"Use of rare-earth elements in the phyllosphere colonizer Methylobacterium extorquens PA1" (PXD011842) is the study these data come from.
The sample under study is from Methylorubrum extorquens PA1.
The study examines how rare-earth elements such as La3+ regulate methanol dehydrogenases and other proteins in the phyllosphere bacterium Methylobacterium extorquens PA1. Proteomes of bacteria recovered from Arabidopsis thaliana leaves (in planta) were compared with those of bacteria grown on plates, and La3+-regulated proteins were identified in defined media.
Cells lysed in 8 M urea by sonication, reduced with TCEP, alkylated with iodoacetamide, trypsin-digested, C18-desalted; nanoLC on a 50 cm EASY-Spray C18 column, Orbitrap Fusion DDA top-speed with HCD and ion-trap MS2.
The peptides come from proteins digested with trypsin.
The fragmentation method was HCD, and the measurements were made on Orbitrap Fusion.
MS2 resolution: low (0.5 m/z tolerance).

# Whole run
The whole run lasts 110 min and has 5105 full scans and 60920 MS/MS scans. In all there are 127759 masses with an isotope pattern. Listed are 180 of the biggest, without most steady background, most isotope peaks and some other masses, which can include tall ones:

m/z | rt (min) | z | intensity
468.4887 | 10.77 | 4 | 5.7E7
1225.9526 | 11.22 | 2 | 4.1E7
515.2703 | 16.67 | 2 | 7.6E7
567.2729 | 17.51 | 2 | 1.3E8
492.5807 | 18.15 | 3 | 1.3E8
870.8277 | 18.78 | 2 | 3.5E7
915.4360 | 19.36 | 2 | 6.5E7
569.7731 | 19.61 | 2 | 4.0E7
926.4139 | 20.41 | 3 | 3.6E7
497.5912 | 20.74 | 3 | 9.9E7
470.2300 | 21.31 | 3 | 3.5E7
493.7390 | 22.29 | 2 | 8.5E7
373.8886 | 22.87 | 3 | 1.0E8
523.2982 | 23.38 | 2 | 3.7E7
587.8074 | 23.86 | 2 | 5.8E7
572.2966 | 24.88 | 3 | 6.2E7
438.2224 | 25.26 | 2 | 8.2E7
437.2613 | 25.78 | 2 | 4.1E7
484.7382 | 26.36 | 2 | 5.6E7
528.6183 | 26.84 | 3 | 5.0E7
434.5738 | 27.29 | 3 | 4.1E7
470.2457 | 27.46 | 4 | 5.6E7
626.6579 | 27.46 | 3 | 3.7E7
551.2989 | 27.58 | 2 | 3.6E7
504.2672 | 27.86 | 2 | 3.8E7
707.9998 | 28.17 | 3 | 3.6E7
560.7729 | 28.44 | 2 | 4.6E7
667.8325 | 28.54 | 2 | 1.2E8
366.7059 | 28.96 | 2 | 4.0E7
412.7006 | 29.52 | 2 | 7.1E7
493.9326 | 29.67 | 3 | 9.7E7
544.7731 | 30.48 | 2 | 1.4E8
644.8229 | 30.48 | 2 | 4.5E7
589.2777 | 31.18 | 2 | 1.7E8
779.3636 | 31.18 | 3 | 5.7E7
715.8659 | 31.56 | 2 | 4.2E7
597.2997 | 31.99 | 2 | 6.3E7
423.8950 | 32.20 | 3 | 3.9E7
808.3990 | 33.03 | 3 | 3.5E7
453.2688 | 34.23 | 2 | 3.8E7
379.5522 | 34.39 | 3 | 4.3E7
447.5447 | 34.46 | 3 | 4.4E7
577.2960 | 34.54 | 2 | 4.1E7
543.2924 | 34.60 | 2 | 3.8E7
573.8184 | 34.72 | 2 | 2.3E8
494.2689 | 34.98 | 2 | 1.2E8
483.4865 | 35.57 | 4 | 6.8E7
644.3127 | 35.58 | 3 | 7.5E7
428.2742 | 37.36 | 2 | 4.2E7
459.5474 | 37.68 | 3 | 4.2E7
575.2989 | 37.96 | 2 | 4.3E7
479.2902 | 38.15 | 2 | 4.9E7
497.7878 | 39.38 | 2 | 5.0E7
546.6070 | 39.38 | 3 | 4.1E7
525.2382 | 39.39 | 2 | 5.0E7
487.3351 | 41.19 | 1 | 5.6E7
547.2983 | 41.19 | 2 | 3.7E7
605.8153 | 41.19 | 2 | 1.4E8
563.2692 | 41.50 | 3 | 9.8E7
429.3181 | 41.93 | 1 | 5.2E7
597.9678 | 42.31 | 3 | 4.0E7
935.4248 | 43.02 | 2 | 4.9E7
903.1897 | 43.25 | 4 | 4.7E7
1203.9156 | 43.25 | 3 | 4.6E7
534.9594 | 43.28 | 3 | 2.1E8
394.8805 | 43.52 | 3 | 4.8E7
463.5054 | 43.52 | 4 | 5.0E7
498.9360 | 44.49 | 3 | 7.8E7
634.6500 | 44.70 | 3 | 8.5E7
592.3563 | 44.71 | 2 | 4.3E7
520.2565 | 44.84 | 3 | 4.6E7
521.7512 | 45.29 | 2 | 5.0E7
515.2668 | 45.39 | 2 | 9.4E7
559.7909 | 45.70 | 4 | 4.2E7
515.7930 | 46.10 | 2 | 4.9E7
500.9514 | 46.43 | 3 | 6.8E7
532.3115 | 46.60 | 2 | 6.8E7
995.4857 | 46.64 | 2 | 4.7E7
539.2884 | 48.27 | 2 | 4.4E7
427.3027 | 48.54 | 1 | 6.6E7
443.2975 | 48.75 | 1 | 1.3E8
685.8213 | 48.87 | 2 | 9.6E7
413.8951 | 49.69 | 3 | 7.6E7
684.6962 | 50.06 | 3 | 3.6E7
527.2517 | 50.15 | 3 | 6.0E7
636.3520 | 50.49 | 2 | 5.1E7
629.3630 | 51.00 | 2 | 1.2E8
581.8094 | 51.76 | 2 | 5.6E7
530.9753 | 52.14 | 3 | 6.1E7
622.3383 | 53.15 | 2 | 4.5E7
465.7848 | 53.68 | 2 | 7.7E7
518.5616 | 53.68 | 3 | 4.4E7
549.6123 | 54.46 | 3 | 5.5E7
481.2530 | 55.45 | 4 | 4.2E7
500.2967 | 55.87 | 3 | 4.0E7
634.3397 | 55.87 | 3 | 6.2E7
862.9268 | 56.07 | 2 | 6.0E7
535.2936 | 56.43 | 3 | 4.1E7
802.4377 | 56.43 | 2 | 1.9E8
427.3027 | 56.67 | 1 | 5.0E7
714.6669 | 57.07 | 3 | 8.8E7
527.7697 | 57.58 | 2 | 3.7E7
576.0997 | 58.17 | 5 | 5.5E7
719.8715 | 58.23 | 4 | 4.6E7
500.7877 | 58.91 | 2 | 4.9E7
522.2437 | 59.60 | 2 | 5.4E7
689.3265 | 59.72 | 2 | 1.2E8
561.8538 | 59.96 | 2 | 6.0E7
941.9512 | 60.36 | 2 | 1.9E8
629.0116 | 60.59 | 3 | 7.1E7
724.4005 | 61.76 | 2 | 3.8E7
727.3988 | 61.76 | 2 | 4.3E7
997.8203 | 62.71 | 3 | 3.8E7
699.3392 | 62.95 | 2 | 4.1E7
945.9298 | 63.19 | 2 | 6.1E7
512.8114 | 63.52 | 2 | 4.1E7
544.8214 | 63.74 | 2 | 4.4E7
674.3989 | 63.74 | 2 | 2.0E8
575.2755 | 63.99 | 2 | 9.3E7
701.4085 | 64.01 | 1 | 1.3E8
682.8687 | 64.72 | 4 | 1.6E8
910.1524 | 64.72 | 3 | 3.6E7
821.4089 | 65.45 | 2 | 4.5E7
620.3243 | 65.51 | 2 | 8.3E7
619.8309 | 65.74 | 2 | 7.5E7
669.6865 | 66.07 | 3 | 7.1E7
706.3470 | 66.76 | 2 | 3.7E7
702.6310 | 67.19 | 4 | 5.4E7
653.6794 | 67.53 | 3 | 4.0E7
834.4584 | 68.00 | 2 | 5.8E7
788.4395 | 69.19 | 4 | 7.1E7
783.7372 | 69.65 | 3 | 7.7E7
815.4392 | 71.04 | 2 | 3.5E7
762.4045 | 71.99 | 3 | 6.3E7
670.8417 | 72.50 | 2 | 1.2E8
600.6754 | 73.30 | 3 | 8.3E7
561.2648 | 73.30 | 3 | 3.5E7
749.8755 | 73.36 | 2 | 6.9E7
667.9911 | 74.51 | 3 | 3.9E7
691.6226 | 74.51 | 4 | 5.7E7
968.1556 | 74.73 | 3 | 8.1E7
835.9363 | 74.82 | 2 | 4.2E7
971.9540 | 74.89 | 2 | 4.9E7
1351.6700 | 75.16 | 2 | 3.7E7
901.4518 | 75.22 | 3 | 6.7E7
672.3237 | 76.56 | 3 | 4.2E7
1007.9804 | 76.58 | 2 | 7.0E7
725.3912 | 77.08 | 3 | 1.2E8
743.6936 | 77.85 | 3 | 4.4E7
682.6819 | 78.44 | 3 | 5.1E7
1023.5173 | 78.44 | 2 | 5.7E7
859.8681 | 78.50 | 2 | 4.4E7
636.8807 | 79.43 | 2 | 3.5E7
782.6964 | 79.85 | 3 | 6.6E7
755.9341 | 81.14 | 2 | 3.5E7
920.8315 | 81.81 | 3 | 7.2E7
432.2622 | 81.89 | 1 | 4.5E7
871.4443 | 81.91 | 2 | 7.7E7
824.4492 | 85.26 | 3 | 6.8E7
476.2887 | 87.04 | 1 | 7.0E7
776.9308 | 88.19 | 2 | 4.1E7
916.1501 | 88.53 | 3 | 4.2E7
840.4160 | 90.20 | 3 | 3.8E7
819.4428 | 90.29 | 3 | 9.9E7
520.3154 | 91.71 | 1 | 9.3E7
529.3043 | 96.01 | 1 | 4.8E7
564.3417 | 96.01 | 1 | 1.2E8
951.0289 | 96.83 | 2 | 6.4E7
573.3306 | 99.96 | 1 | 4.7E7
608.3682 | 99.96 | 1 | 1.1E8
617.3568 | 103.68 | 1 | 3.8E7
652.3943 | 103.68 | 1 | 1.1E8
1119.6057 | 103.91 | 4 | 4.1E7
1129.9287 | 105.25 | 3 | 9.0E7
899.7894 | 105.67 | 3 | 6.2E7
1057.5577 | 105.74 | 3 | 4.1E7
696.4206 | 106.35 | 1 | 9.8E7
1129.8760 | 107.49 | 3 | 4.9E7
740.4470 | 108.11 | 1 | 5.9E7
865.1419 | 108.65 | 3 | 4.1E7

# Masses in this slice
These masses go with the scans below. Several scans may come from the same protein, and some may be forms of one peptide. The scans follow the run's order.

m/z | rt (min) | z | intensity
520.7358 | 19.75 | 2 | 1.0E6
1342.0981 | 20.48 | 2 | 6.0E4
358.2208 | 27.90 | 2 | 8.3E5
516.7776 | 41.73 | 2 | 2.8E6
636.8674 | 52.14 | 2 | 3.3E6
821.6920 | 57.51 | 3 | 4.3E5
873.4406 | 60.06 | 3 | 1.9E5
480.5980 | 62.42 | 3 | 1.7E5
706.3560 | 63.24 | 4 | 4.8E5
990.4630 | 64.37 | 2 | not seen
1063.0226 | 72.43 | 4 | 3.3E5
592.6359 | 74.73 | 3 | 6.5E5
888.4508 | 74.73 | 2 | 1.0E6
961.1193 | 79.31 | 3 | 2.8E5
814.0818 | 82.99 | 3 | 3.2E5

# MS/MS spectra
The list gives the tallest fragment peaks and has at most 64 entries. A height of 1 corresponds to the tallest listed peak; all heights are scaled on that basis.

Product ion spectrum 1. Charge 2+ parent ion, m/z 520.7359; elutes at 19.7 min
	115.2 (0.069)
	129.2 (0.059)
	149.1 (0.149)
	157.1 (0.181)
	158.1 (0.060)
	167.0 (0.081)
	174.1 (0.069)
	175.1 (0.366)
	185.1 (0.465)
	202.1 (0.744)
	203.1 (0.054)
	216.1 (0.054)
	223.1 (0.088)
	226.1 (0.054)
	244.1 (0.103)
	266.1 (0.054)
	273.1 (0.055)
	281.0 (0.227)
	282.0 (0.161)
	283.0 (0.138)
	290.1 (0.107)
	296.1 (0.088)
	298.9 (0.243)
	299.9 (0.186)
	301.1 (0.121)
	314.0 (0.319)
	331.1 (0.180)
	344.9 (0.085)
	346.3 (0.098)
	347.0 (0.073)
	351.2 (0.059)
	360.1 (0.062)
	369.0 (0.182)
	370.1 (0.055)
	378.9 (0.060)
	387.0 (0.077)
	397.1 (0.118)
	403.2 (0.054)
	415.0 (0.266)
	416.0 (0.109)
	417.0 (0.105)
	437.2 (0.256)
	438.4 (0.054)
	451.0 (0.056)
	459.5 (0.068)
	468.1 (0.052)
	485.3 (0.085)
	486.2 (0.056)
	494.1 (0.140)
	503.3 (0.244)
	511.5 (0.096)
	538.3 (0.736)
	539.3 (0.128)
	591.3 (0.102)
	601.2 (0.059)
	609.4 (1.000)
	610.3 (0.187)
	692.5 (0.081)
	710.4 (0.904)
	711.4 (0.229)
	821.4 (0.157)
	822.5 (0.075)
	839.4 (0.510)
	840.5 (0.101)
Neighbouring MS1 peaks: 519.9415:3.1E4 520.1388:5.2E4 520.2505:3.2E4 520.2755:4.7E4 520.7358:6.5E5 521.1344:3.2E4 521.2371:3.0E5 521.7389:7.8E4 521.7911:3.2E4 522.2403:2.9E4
First choice: SNETATFDR, high
Fragment ions:
175.1: y1
290.1: y2
437.2: y3
538.3: y4
609.4: y5
710.4: y6
839.4: y7
202.1: b2
331.1: b3
503.3: b5
157.1: y1-H2O
273.1: y2-NH3
591.3: y5-H2O
821.4: y7-H2O
185.1: b2-NH3
314.0: b3-NH3
485.3: b5-H2O
174.1: a2
539.3: y4 M+1
610.3: y5 M+1
711.4: y6 M+1
840.5: y7 M+1

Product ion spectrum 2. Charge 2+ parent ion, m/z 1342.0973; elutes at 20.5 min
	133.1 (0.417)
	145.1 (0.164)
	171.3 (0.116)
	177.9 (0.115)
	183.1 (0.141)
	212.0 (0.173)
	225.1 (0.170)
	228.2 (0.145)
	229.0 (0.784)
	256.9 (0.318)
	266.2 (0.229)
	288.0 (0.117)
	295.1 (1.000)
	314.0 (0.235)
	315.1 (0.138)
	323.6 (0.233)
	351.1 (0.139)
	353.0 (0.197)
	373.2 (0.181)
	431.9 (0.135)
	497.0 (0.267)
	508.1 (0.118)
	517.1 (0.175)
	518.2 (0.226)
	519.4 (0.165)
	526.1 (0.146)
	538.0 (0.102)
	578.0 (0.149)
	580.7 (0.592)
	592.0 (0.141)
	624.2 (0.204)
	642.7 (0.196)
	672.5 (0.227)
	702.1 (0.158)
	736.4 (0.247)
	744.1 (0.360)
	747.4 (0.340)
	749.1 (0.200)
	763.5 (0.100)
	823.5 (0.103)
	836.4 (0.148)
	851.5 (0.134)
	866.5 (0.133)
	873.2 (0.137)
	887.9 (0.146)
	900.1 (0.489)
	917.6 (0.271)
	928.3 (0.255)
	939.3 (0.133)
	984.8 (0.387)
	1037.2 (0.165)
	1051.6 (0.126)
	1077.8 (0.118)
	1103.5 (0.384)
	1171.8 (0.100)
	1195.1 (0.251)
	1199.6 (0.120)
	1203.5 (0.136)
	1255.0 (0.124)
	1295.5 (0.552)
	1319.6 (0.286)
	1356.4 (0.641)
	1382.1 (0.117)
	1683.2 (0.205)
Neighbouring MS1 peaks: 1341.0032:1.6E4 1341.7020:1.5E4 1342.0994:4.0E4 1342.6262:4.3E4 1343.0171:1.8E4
First choice: no confident match

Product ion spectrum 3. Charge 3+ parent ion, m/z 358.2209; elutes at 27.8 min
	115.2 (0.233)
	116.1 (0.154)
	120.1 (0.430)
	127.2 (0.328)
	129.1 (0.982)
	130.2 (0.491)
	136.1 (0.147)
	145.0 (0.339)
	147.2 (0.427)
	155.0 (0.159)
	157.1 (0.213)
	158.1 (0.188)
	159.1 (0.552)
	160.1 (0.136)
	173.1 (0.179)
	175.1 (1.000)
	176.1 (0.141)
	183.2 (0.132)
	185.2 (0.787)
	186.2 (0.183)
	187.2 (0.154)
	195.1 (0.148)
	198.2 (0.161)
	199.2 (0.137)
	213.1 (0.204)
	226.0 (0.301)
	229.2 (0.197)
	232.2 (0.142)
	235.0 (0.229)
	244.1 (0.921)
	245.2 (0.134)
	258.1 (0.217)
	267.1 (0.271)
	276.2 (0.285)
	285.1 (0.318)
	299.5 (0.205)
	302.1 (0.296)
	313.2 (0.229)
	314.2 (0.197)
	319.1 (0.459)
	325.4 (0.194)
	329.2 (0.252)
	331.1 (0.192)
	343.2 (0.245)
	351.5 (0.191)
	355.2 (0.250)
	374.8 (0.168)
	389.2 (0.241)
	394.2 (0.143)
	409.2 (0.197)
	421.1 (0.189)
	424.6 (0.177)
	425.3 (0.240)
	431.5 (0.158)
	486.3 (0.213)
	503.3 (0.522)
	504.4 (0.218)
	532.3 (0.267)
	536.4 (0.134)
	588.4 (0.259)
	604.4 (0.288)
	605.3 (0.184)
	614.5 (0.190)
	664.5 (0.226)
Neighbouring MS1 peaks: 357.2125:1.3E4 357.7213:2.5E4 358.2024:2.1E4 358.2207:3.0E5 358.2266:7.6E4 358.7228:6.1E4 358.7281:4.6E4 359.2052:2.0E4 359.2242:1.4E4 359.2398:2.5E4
First choice: GKATVLQSLR, low
Fragment ions:
175.1: y1
503.3: y4
129.1: b3^2+
229.2: b5^2+ or a3
504.4: y4 M+1

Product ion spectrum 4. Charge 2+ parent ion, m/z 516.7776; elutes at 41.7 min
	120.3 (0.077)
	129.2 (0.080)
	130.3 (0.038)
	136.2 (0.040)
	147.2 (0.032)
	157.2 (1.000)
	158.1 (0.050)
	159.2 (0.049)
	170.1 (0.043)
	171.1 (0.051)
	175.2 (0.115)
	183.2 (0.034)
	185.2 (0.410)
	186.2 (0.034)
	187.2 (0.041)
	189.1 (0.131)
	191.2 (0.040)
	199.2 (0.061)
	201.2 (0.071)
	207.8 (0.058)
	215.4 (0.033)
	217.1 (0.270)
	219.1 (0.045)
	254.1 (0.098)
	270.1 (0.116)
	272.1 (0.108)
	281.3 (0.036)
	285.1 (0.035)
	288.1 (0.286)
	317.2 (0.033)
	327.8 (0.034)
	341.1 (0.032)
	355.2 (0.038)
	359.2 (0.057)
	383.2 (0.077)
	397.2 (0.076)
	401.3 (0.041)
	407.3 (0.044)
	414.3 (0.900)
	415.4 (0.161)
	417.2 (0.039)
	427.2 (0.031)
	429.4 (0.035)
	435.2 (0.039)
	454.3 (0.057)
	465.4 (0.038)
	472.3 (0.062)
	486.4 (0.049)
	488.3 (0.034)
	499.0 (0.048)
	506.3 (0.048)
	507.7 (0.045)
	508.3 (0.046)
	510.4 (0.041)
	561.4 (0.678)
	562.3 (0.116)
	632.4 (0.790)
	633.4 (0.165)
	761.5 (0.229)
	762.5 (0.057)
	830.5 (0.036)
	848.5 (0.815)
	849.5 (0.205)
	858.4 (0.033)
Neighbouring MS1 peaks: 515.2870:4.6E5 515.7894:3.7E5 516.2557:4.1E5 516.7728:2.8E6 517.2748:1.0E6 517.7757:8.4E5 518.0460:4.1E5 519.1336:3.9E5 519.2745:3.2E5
First choice: ALSEAFPAAR, high
Fragment ions:
175.2: y1
317.2: y3
414.3: y4
561.4: y5
281.3: y5^2+
632.4: y6
761.5: y7
848.5: y8
185.2: b2
272.1: b3
401.3: b4
472.3: b5
858.4: b9
397.2: y4-NH3
254.1: b3-H2O
383.2: b4-H2O
454.3: b5-H2O
157.2: a2
415.4: y4 M+1
562.3: y5 M+1
633.4: y6 M+1
762.5: y7 M+1
849.5: y8 M+1

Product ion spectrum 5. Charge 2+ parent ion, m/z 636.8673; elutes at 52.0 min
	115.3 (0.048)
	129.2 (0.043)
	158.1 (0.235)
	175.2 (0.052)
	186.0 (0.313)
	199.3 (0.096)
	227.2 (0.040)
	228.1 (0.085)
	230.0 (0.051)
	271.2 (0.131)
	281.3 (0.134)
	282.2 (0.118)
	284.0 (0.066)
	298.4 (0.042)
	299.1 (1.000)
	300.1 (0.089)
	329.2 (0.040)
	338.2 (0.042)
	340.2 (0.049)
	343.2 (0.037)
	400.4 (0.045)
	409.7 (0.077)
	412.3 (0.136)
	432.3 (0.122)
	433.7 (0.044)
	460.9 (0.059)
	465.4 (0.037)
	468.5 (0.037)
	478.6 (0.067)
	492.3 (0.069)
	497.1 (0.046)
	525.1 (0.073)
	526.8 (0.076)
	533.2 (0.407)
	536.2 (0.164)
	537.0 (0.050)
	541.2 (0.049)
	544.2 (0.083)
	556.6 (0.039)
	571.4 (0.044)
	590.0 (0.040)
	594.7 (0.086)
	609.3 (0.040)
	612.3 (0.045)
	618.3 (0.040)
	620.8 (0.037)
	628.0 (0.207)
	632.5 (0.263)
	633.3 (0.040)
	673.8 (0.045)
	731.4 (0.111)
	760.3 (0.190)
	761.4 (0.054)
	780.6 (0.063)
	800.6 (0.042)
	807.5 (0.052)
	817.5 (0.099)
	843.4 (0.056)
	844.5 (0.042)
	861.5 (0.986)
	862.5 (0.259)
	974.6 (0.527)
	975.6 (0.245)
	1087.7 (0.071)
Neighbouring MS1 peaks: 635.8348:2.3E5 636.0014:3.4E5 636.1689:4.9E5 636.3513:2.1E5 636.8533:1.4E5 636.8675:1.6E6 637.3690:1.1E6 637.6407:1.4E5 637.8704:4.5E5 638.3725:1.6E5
First choice: NALITQVTGTVR, high
Fragment ions:
175.2: y1
432.3: y4
533.2: y5
632.5: y6
760.3: y7
861.5: y8
974.6: y9
1087.7: y10
544.2: y10^2+
186.0: b2
299.1: b3
412.3: b4
843.4: y8-H2O
281.3: b3-H2O
271.2: a3
158.1: a2 or y1-NH3
628.0: precursor-H2O^2+
633.3: y6 M+1
761.4: y7 M+1
862.5: y8 M+1
975.6: y9 M+1

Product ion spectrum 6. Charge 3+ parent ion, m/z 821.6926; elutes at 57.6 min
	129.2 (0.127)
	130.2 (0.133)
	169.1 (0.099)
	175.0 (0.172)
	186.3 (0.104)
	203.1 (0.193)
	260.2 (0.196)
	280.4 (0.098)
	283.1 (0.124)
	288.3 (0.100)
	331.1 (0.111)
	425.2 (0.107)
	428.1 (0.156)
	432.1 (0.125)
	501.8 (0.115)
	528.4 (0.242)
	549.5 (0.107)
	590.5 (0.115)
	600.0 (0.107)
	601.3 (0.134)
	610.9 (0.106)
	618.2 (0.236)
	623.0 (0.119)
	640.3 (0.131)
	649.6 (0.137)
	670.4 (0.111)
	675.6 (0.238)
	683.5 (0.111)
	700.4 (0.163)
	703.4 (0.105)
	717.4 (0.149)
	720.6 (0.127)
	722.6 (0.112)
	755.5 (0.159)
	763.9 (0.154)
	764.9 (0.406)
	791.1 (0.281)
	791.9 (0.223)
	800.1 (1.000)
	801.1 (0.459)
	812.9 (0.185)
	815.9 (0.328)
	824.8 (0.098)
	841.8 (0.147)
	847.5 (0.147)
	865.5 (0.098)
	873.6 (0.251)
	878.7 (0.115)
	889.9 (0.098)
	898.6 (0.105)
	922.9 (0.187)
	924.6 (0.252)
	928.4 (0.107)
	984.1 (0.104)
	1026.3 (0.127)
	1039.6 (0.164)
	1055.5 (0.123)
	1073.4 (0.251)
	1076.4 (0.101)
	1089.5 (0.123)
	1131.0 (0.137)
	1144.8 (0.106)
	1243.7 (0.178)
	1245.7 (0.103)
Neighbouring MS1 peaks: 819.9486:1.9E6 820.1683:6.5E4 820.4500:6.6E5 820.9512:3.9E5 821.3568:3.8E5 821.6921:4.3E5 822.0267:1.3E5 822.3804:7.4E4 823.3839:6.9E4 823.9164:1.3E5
First choice: no reliable match

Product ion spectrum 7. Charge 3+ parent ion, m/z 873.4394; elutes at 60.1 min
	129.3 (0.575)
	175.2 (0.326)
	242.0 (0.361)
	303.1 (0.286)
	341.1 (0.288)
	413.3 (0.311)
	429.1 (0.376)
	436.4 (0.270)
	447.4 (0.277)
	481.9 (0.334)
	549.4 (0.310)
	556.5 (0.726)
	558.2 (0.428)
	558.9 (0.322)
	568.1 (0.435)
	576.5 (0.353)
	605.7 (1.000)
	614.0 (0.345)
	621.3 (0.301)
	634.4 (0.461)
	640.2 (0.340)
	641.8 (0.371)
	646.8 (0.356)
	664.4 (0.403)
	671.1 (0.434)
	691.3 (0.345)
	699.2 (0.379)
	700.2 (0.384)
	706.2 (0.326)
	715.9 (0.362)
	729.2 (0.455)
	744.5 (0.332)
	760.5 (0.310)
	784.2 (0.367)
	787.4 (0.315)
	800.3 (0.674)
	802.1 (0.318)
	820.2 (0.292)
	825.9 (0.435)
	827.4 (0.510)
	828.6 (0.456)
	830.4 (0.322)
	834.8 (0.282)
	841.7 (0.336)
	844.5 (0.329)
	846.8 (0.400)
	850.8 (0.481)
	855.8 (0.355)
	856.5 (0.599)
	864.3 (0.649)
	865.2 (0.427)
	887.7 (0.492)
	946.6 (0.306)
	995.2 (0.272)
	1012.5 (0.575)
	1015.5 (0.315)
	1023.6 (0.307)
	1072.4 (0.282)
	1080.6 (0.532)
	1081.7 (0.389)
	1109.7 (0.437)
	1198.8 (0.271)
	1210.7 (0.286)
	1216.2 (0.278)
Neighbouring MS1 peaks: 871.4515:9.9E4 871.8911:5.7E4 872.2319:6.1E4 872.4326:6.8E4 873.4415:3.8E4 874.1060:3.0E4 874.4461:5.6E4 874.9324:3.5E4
First choice: AIQAVRDGEAQAAVSAGNTGALMAMSK, fairly high
Fragment ions:
436.4: y4
341.1: y6^2+
1023.6: y10
1080.6: y11
1210.7: b12
641.8: b13^2+
691.3: b14^2+
855.8: b18^2+
1081.7: y11 M+1

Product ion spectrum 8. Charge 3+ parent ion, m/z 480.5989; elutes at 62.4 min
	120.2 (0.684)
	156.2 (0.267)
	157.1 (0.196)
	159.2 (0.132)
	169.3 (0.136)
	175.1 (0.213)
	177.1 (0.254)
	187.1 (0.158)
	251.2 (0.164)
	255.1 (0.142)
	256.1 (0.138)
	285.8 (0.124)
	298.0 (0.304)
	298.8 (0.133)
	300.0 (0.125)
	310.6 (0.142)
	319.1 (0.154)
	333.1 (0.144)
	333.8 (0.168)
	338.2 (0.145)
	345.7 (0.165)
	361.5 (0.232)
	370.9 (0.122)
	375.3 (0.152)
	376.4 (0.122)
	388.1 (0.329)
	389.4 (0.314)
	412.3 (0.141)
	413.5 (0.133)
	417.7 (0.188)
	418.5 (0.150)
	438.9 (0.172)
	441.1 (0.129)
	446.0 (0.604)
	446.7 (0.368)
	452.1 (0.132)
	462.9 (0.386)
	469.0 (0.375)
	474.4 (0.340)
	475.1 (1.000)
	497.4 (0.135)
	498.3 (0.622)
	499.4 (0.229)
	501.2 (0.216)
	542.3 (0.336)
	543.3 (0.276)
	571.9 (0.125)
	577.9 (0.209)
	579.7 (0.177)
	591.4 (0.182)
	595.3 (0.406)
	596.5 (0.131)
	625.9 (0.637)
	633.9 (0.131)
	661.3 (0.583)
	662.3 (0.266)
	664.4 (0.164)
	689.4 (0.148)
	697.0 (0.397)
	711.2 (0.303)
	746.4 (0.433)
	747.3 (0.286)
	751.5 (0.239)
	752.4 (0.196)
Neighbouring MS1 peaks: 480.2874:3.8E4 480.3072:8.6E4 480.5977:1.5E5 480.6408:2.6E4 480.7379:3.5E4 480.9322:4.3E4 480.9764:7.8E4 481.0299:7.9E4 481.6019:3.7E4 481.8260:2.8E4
First choice: VRIEPVGFGFYR, high
Fragment ions:
175.1: y1
338.2: y2
542.3: y4
689.4: y5
746.4: y6
498.3: b4
595.3: b5
751.5: b7
120.2: imm. F
499.4: b4 M+1

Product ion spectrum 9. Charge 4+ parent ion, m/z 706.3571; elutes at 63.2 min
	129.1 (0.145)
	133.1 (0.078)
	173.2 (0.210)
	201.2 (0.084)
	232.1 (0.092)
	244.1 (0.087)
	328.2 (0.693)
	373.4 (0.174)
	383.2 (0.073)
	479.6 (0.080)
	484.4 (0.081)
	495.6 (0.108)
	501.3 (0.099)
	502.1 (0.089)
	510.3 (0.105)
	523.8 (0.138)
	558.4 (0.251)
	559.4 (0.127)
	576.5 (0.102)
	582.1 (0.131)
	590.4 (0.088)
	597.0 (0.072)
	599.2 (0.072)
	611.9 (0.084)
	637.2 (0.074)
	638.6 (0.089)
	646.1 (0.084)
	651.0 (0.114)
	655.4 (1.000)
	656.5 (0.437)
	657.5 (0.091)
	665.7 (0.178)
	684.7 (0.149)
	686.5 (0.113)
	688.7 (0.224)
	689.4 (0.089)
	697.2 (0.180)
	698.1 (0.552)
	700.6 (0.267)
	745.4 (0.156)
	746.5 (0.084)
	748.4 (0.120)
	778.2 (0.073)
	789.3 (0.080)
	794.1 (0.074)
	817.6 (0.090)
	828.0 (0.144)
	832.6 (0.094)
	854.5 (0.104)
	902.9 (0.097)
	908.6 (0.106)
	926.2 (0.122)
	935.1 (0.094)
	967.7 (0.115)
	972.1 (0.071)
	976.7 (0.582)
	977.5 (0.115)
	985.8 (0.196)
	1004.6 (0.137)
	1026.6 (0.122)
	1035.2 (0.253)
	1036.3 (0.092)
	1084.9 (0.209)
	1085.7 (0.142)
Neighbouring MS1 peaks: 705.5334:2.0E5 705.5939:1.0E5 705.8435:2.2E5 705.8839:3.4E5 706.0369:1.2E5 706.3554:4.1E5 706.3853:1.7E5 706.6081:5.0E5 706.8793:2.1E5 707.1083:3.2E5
First choice: SNRVC(cam)ISLDAMGGDHGPTTVVPGAAIAR, fairly high
Fragment ions:
501.3: y5
558.4: y6
655.4: y7
328.2: y7^2+
817.6: b7
935.1: b18^2+
985.8: b19^2+
1035.2: b20^2+
1084.9: b21^2+
599.2: b5-H2O
976.7: b19-H2O^2+
656.5: y7 M+1

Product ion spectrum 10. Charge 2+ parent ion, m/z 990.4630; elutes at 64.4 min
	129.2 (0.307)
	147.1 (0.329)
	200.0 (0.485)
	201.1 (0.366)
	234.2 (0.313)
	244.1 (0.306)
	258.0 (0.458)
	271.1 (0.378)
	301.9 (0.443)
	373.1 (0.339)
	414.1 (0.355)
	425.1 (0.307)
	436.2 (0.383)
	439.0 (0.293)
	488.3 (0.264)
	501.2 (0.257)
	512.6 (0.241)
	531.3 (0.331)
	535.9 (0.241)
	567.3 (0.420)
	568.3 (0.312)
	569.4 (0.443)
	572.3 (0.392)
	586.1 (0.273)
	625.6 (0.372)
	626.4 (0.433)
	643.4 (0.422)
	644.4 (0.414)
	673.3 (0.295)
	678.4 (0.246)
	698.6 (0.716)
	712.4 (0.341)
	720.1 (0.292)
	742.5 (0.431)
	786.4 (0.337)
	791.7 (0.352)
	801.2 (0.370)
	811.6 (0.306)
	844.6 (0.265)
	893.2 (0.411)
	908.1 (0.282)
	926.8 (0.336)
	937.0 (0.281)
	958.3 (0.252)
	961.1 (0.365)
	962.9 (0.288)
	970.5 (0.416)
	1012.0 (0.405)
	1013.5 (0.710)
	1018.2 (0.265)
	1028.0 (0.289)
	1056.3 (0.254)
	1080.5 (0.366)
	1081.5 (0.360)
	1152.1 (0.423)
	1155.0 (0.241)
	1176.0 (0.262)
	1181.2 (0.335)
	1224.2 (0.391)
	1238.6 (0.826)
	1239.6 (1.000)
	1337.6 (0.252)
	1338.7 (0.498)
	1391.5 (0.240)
Compared with scan 7, the neutral mass is about 638.38 Da lighter. Recurring here: scan 7's y4 and y11. Shifted by that mass: scan 7's b12 to 572.3 (b6 here).
First choice: DGEAQAAVSAGNTGALMAMSK, high
Fragment ions:
147.1: y1
234.2: y2
436.2: y4
567.3: y5
512.6: y10^2+
1080.5: y11
1238.6: y13
1337.6: y14
373.1: b4
501.2: b5
572.3: b6
643.4: b7
742.5: b8

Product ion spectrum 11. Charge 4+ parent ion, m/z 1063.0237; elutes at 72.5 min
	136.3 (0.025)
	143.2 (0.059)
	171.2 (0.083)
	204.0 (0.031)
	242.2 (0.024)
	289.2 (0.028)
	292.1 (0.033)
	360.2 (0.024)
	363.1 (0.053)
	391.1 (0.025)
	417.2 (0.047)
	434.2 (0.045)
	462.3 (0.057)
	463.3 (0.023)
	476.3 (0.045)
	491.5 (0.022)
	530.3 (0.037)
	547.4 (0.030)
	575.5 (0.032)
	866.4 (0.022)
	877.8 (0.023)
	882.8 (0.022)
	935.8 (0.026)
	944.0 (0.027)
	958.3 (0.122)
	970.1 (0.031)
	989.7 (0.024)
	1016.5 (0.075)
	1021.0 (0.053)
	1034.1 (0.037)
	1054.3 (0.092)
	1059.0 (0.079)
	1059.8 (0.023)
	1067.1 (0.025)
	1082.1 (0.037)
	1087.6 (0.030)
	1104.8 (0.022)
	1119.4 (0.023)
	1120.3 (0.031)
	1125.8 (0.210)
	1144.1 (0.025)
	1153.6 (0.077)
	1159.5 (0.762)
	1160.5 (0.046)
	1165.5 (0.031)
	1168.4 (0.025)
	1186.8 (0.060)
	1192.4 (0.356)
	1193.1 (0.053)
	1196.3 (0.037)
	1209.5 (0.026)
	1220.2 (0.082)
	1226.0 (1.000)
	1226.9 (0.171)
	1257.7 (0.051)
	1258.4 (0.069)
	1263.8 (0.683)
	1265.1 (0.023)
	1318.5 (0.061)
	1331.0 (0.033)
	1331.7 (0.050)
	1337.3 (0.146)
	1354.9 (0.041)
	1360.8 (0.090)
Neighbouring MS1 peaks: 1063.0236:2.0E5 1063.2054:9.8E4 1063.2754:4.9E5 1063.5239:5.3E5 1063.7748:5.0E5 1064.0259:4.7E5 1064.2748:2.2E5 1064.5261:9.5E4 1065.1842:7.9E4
First choice: none found

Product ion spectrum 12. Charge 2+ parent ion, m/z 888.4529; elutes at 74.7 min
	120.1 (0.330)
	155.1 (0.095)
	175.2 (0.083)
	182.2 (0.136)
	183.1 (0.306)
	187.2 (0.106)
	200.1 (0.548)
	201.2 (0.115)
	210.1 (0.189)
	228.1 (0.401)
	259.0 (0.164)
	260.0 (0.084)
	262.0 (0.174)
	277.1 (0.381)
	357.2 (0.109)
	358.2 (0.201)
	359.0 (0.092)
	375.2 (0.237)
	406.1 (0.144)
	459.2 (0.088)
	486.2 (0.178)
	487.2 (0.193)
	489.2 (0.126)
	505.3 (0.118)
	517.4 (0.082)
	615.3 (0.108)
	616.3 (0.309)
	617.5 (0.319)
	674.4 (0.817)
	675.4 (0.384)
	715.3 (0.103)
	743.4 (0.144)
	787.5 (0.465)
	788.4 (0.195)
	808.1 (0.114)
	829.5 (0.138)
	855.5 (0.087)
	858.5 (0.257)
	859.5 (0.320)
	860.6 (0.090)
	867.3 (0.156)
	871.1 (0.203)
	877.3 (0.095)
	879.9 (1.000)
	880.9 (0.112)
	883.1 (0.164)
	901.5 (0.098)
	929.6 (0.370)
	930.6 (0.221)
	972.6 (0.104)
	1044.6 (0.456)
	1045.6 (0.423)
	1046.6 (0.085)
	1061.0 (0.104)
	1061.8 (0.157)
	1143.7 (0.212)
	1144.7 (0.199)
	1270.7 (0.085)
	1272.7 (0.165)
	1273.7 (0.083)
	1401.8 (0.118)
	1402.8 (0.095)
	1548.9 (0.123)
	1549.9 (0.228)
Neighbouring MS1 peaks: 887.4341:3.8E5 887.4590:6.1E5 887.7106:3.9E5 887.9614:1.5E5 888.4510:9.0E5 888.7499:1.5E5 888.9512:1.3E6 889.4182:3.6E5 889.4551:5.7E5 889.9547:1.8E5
First choice: QVFEEVDAALGQNLSR, high
Fragment ions:
175.2: y1
262.0: y2
489.2: y4
617.5: y5
674.4: y6
787.5: y7
858.5: y8
929.6: y9
1044.6: y10
1143.7: y11
1272.7: y12
1548.9: y14
228.1: b2
210.1: b2-H2O
486.2: b4-H2O
487.2: b4-NH3
615.3: b5-H2O
616.3: b5-NH3
715.3: b6-NH3
829.5: b7-H2O
901.5: b8-NH3
972.6: b9-NH3
1270.7: b12-NH3
200.1: a2
357.2: b3-H2O or y3-H2O
358.2: b3-NH3 or y3-NH3
375.2: b3 or y3
1401.8: y13 or b13
879.9: precursor-H2O^2+
120.1: imm. F
675.4: y6 M+1
788.4: y7 M+1
930.6: y9 M+1
1273.7: y12 M+1

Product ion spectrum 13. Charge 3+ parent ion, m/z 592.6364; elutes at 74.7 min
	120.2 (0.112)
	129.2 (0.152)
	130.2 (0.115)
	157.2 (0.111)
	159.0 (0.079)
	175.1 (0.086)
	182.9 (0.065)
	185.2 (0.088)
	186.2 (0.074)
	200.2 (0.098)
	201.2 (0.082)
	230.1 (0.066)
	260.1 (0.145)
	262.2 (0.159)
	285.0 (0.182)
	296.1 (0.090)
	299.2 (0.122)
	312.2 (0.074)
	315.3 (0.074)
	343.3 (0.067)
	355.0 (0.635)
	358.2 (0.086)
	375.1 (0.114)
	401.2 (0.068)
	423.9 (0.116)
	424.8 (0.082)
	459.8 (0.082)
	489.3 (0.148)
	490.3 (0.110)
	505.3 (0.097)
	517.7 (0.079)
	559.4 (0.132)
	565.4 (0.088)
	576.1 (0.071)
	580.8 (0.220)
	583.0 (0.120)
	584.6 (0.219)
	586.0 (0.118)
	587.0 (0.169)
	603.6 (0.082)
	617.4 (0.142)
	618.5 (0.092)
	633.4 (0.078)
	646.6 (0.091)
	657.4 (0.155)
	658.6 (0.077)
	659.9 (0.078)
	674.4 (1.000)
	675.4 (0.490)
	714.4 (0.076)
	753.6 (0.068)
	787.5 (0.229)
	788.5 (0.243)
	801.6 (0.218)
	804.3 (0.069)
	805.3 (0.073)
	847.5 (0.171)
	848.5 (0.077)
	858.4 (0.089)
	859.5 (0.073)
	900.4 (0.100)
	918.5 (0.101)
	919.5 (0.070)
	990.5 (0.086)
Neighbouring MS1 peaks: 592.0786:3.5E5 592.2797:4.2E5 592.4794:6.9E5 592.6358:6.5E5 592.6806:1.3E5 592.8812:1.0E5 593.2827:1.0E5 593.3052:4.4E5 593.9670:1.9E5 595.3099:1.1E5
Same neutral mass as scan 12, in a different charge state and at about the same time. Recurring here: that scan's y1, y2, y4, y5, y6, y7 and y8.
First choice: QVFEEVDAALGQNLSR, high
Fragment ions:
175.1: y1
262.2: y2
489.3: y4
617.4: y5
674.4: y6
787.5: y7
858.4: y8
633.4: b5
847.5: b7
918.5: b8
459.8: b8^2+
801.6: b15^2+
157.2: y1-H2O
657.4: y6-NH3
714.4: b6-H2O
200.2: a2
587.0: precursor-H2O^3+
120.2: imm. F
675.4: y6 M+1
848.5: b7 M+1
919.5: b8 M+1

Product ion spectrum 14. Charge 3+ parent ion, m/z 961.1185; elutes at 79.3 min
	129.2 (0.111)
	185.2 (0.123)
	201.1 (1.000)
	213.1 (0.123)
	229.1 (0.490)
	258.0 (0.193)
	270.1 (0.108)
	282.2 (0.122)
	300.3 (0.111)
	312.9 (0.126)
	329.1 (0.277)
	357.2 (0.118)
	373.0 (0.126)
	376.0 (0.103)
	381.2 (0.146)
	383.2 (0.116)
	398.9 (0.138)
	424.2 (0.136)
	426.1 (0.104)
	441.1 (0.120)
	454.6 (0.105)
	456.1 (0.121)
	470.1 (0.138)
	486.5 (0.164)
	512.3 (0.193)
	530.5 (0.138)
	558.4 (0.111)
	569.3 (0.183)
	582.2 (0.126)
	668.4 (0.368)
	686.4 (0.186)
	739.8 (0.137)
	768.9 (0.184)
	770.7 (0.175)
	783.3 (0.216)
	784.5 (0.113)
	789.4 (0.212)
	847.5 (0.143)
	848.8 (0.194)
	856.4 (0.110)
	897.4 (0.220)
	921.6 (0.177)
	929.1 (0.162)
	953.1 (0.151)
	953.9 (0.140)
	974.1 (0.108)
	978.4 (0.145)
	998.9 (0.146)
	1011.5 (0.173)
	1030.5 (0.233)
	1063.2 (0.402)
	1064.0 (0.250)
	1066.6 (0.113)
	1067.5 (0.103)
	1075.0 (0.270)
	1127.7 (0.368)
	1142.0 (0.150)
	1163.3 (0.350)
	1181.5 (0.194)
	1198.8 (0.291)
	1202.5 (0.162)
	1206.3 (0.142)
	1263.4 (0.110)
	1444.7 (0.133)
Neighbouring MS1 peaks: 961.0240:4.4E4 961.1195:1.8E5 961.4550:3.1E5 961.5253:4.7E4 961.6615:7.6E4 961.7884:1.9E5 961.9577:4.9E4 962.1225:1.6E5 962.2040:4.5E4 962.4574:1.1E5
First choice: DIAGEAAEGLVC(cam)DVANDN(deam)GGGQVVLSGHR, fairly high; alternatively DIAGEAAEGLVC(cam)DVANDNGGGQ(deam)VVLSGHR, very low
Too few site-determining ions to place the modification firmly.
Fragment ions, taking the likeliest candidate:
185.2: y3^2+
456.1: y4
569.3: y5
668.4: y6
1066.6: y11
1181.5: y12
978.4: y19^2+
1063.2: y21^2+
1127.7: y22^2+
1163.3: y23^2+
1198.8: y24^2+
1263.4: y25^2+
229.1: b2
357.2: b4
201.1: a2
329.1: a4

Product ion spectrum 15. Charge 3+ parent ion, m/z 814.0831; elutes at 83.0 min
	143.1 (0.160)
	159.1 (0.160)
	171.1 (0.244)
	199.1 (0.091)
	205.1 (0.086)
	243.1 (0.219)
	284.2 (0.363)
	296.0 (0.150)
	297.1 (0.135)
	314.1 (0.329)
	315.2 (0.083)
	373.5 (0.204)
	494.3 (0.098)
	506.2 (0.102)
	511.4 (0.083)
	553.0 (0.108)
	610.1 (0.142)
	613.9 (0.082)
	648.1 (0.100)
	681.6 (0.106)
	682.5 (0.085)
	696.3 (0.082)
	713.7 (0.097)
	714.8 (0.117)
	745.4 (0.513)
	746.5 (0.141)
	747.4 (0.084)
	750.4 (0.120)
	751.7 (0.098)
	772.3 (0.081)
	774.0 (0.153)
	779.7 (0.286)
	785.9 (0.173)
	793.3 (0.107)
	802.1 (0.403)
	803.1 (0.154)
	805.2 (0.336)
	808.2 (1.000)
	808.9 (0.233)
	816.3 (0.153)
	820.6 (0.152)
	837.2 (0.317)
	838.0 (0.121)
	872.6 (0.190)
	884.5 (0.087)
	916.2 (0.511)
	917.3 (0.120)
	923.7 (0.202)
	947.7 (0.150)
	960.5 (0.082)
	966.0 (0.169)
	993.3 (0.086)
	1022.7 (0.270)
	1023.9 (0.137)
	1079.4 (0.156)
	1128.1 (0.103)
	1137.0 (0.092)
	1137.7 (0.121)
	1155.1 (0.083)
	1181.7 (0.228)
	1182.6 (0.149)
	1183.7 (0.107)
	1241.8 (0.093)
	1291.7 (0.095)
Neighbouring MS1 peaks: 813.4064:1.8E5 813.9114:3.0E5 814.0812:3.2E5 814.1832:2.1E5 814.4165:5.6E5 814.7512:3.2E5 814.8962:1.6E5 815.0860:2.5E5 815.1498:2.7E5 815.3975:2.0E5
First choice: AVLLNVSAPFHC(cam)ALMAPAAEAMR, high
Fragment ions:
506.2: y4
745.4: y7
816.3: y8
714.8: y13^2+
837.2: y15^2+
872.6: y16^2+
916.2: y17^2+
1022.7: y19^2+
1079.4: y20^2+
171.1: b2
284.2: b3
511.4: b5
494.3: b5-NH3
750.4: b8-H2O
143.1: a2
1291.7: y12 or b12-H2O
808.2: precursor-H2O^3+
746.5: y7 M+1

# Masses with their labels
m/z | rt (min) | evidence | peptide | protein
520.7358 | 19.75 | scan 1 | SNETATFDR | acpXL
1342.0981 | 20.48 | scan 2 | no label | -
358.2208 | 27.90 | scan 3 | GKATVLQSLR (uncertain) | -
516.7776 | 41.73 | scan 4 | ALSEAFPAAR | fabD
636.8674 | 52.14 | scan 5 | NALITQVTGTVR | fabD
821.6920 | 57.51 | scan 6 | no label | -
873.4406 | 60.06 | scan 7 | AIQAVRDGEAQAAVSAGNTGALMAMSK | plsX
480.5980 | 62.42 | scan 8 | VRIEPVGFGFYR | kup
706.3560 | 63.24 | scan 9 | SNRVC(cam)ISLDAMGGDHGPTTVVPGAAIAR | plsX
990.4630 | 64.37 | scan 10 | DGEAQAAVSAGNTGALMAMSK | plsX
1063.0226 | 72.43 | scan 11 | no label | -
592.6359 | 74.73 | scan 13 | QVFEEVDAALGQNLSR | fabD
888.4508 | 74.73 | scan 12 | QVFEEVDAALGQNLSR | fabD
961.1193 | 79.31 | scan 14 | DIAGEAAEGLVC(cam)DVANDN(deam)GGGQVVLSGHR (site uncertain) | fabD
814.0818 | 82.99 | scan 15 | AVLLNVSAPFHC(cam)ALMAPAAEAMR | fabD

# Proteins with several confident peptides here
- Scans 4, 5, 12, 13, 14 and 15: 5 peptides of Malonyl CoA-acyl carrier protein transacylase (fabD, A0AAX3WK24, Methylorubrum extorquens). These scans cover residues 20-45, 148-176, 194-216 and 248-259 of its 310 residues.
- Scans 7, 9 and 10: 3 peptides of Phosphate acyltransferase (plsX, A0AAX3WL12, Methylorubrum extorquens). These scans cover residues 2-29 and 91-117 of its 352 residues.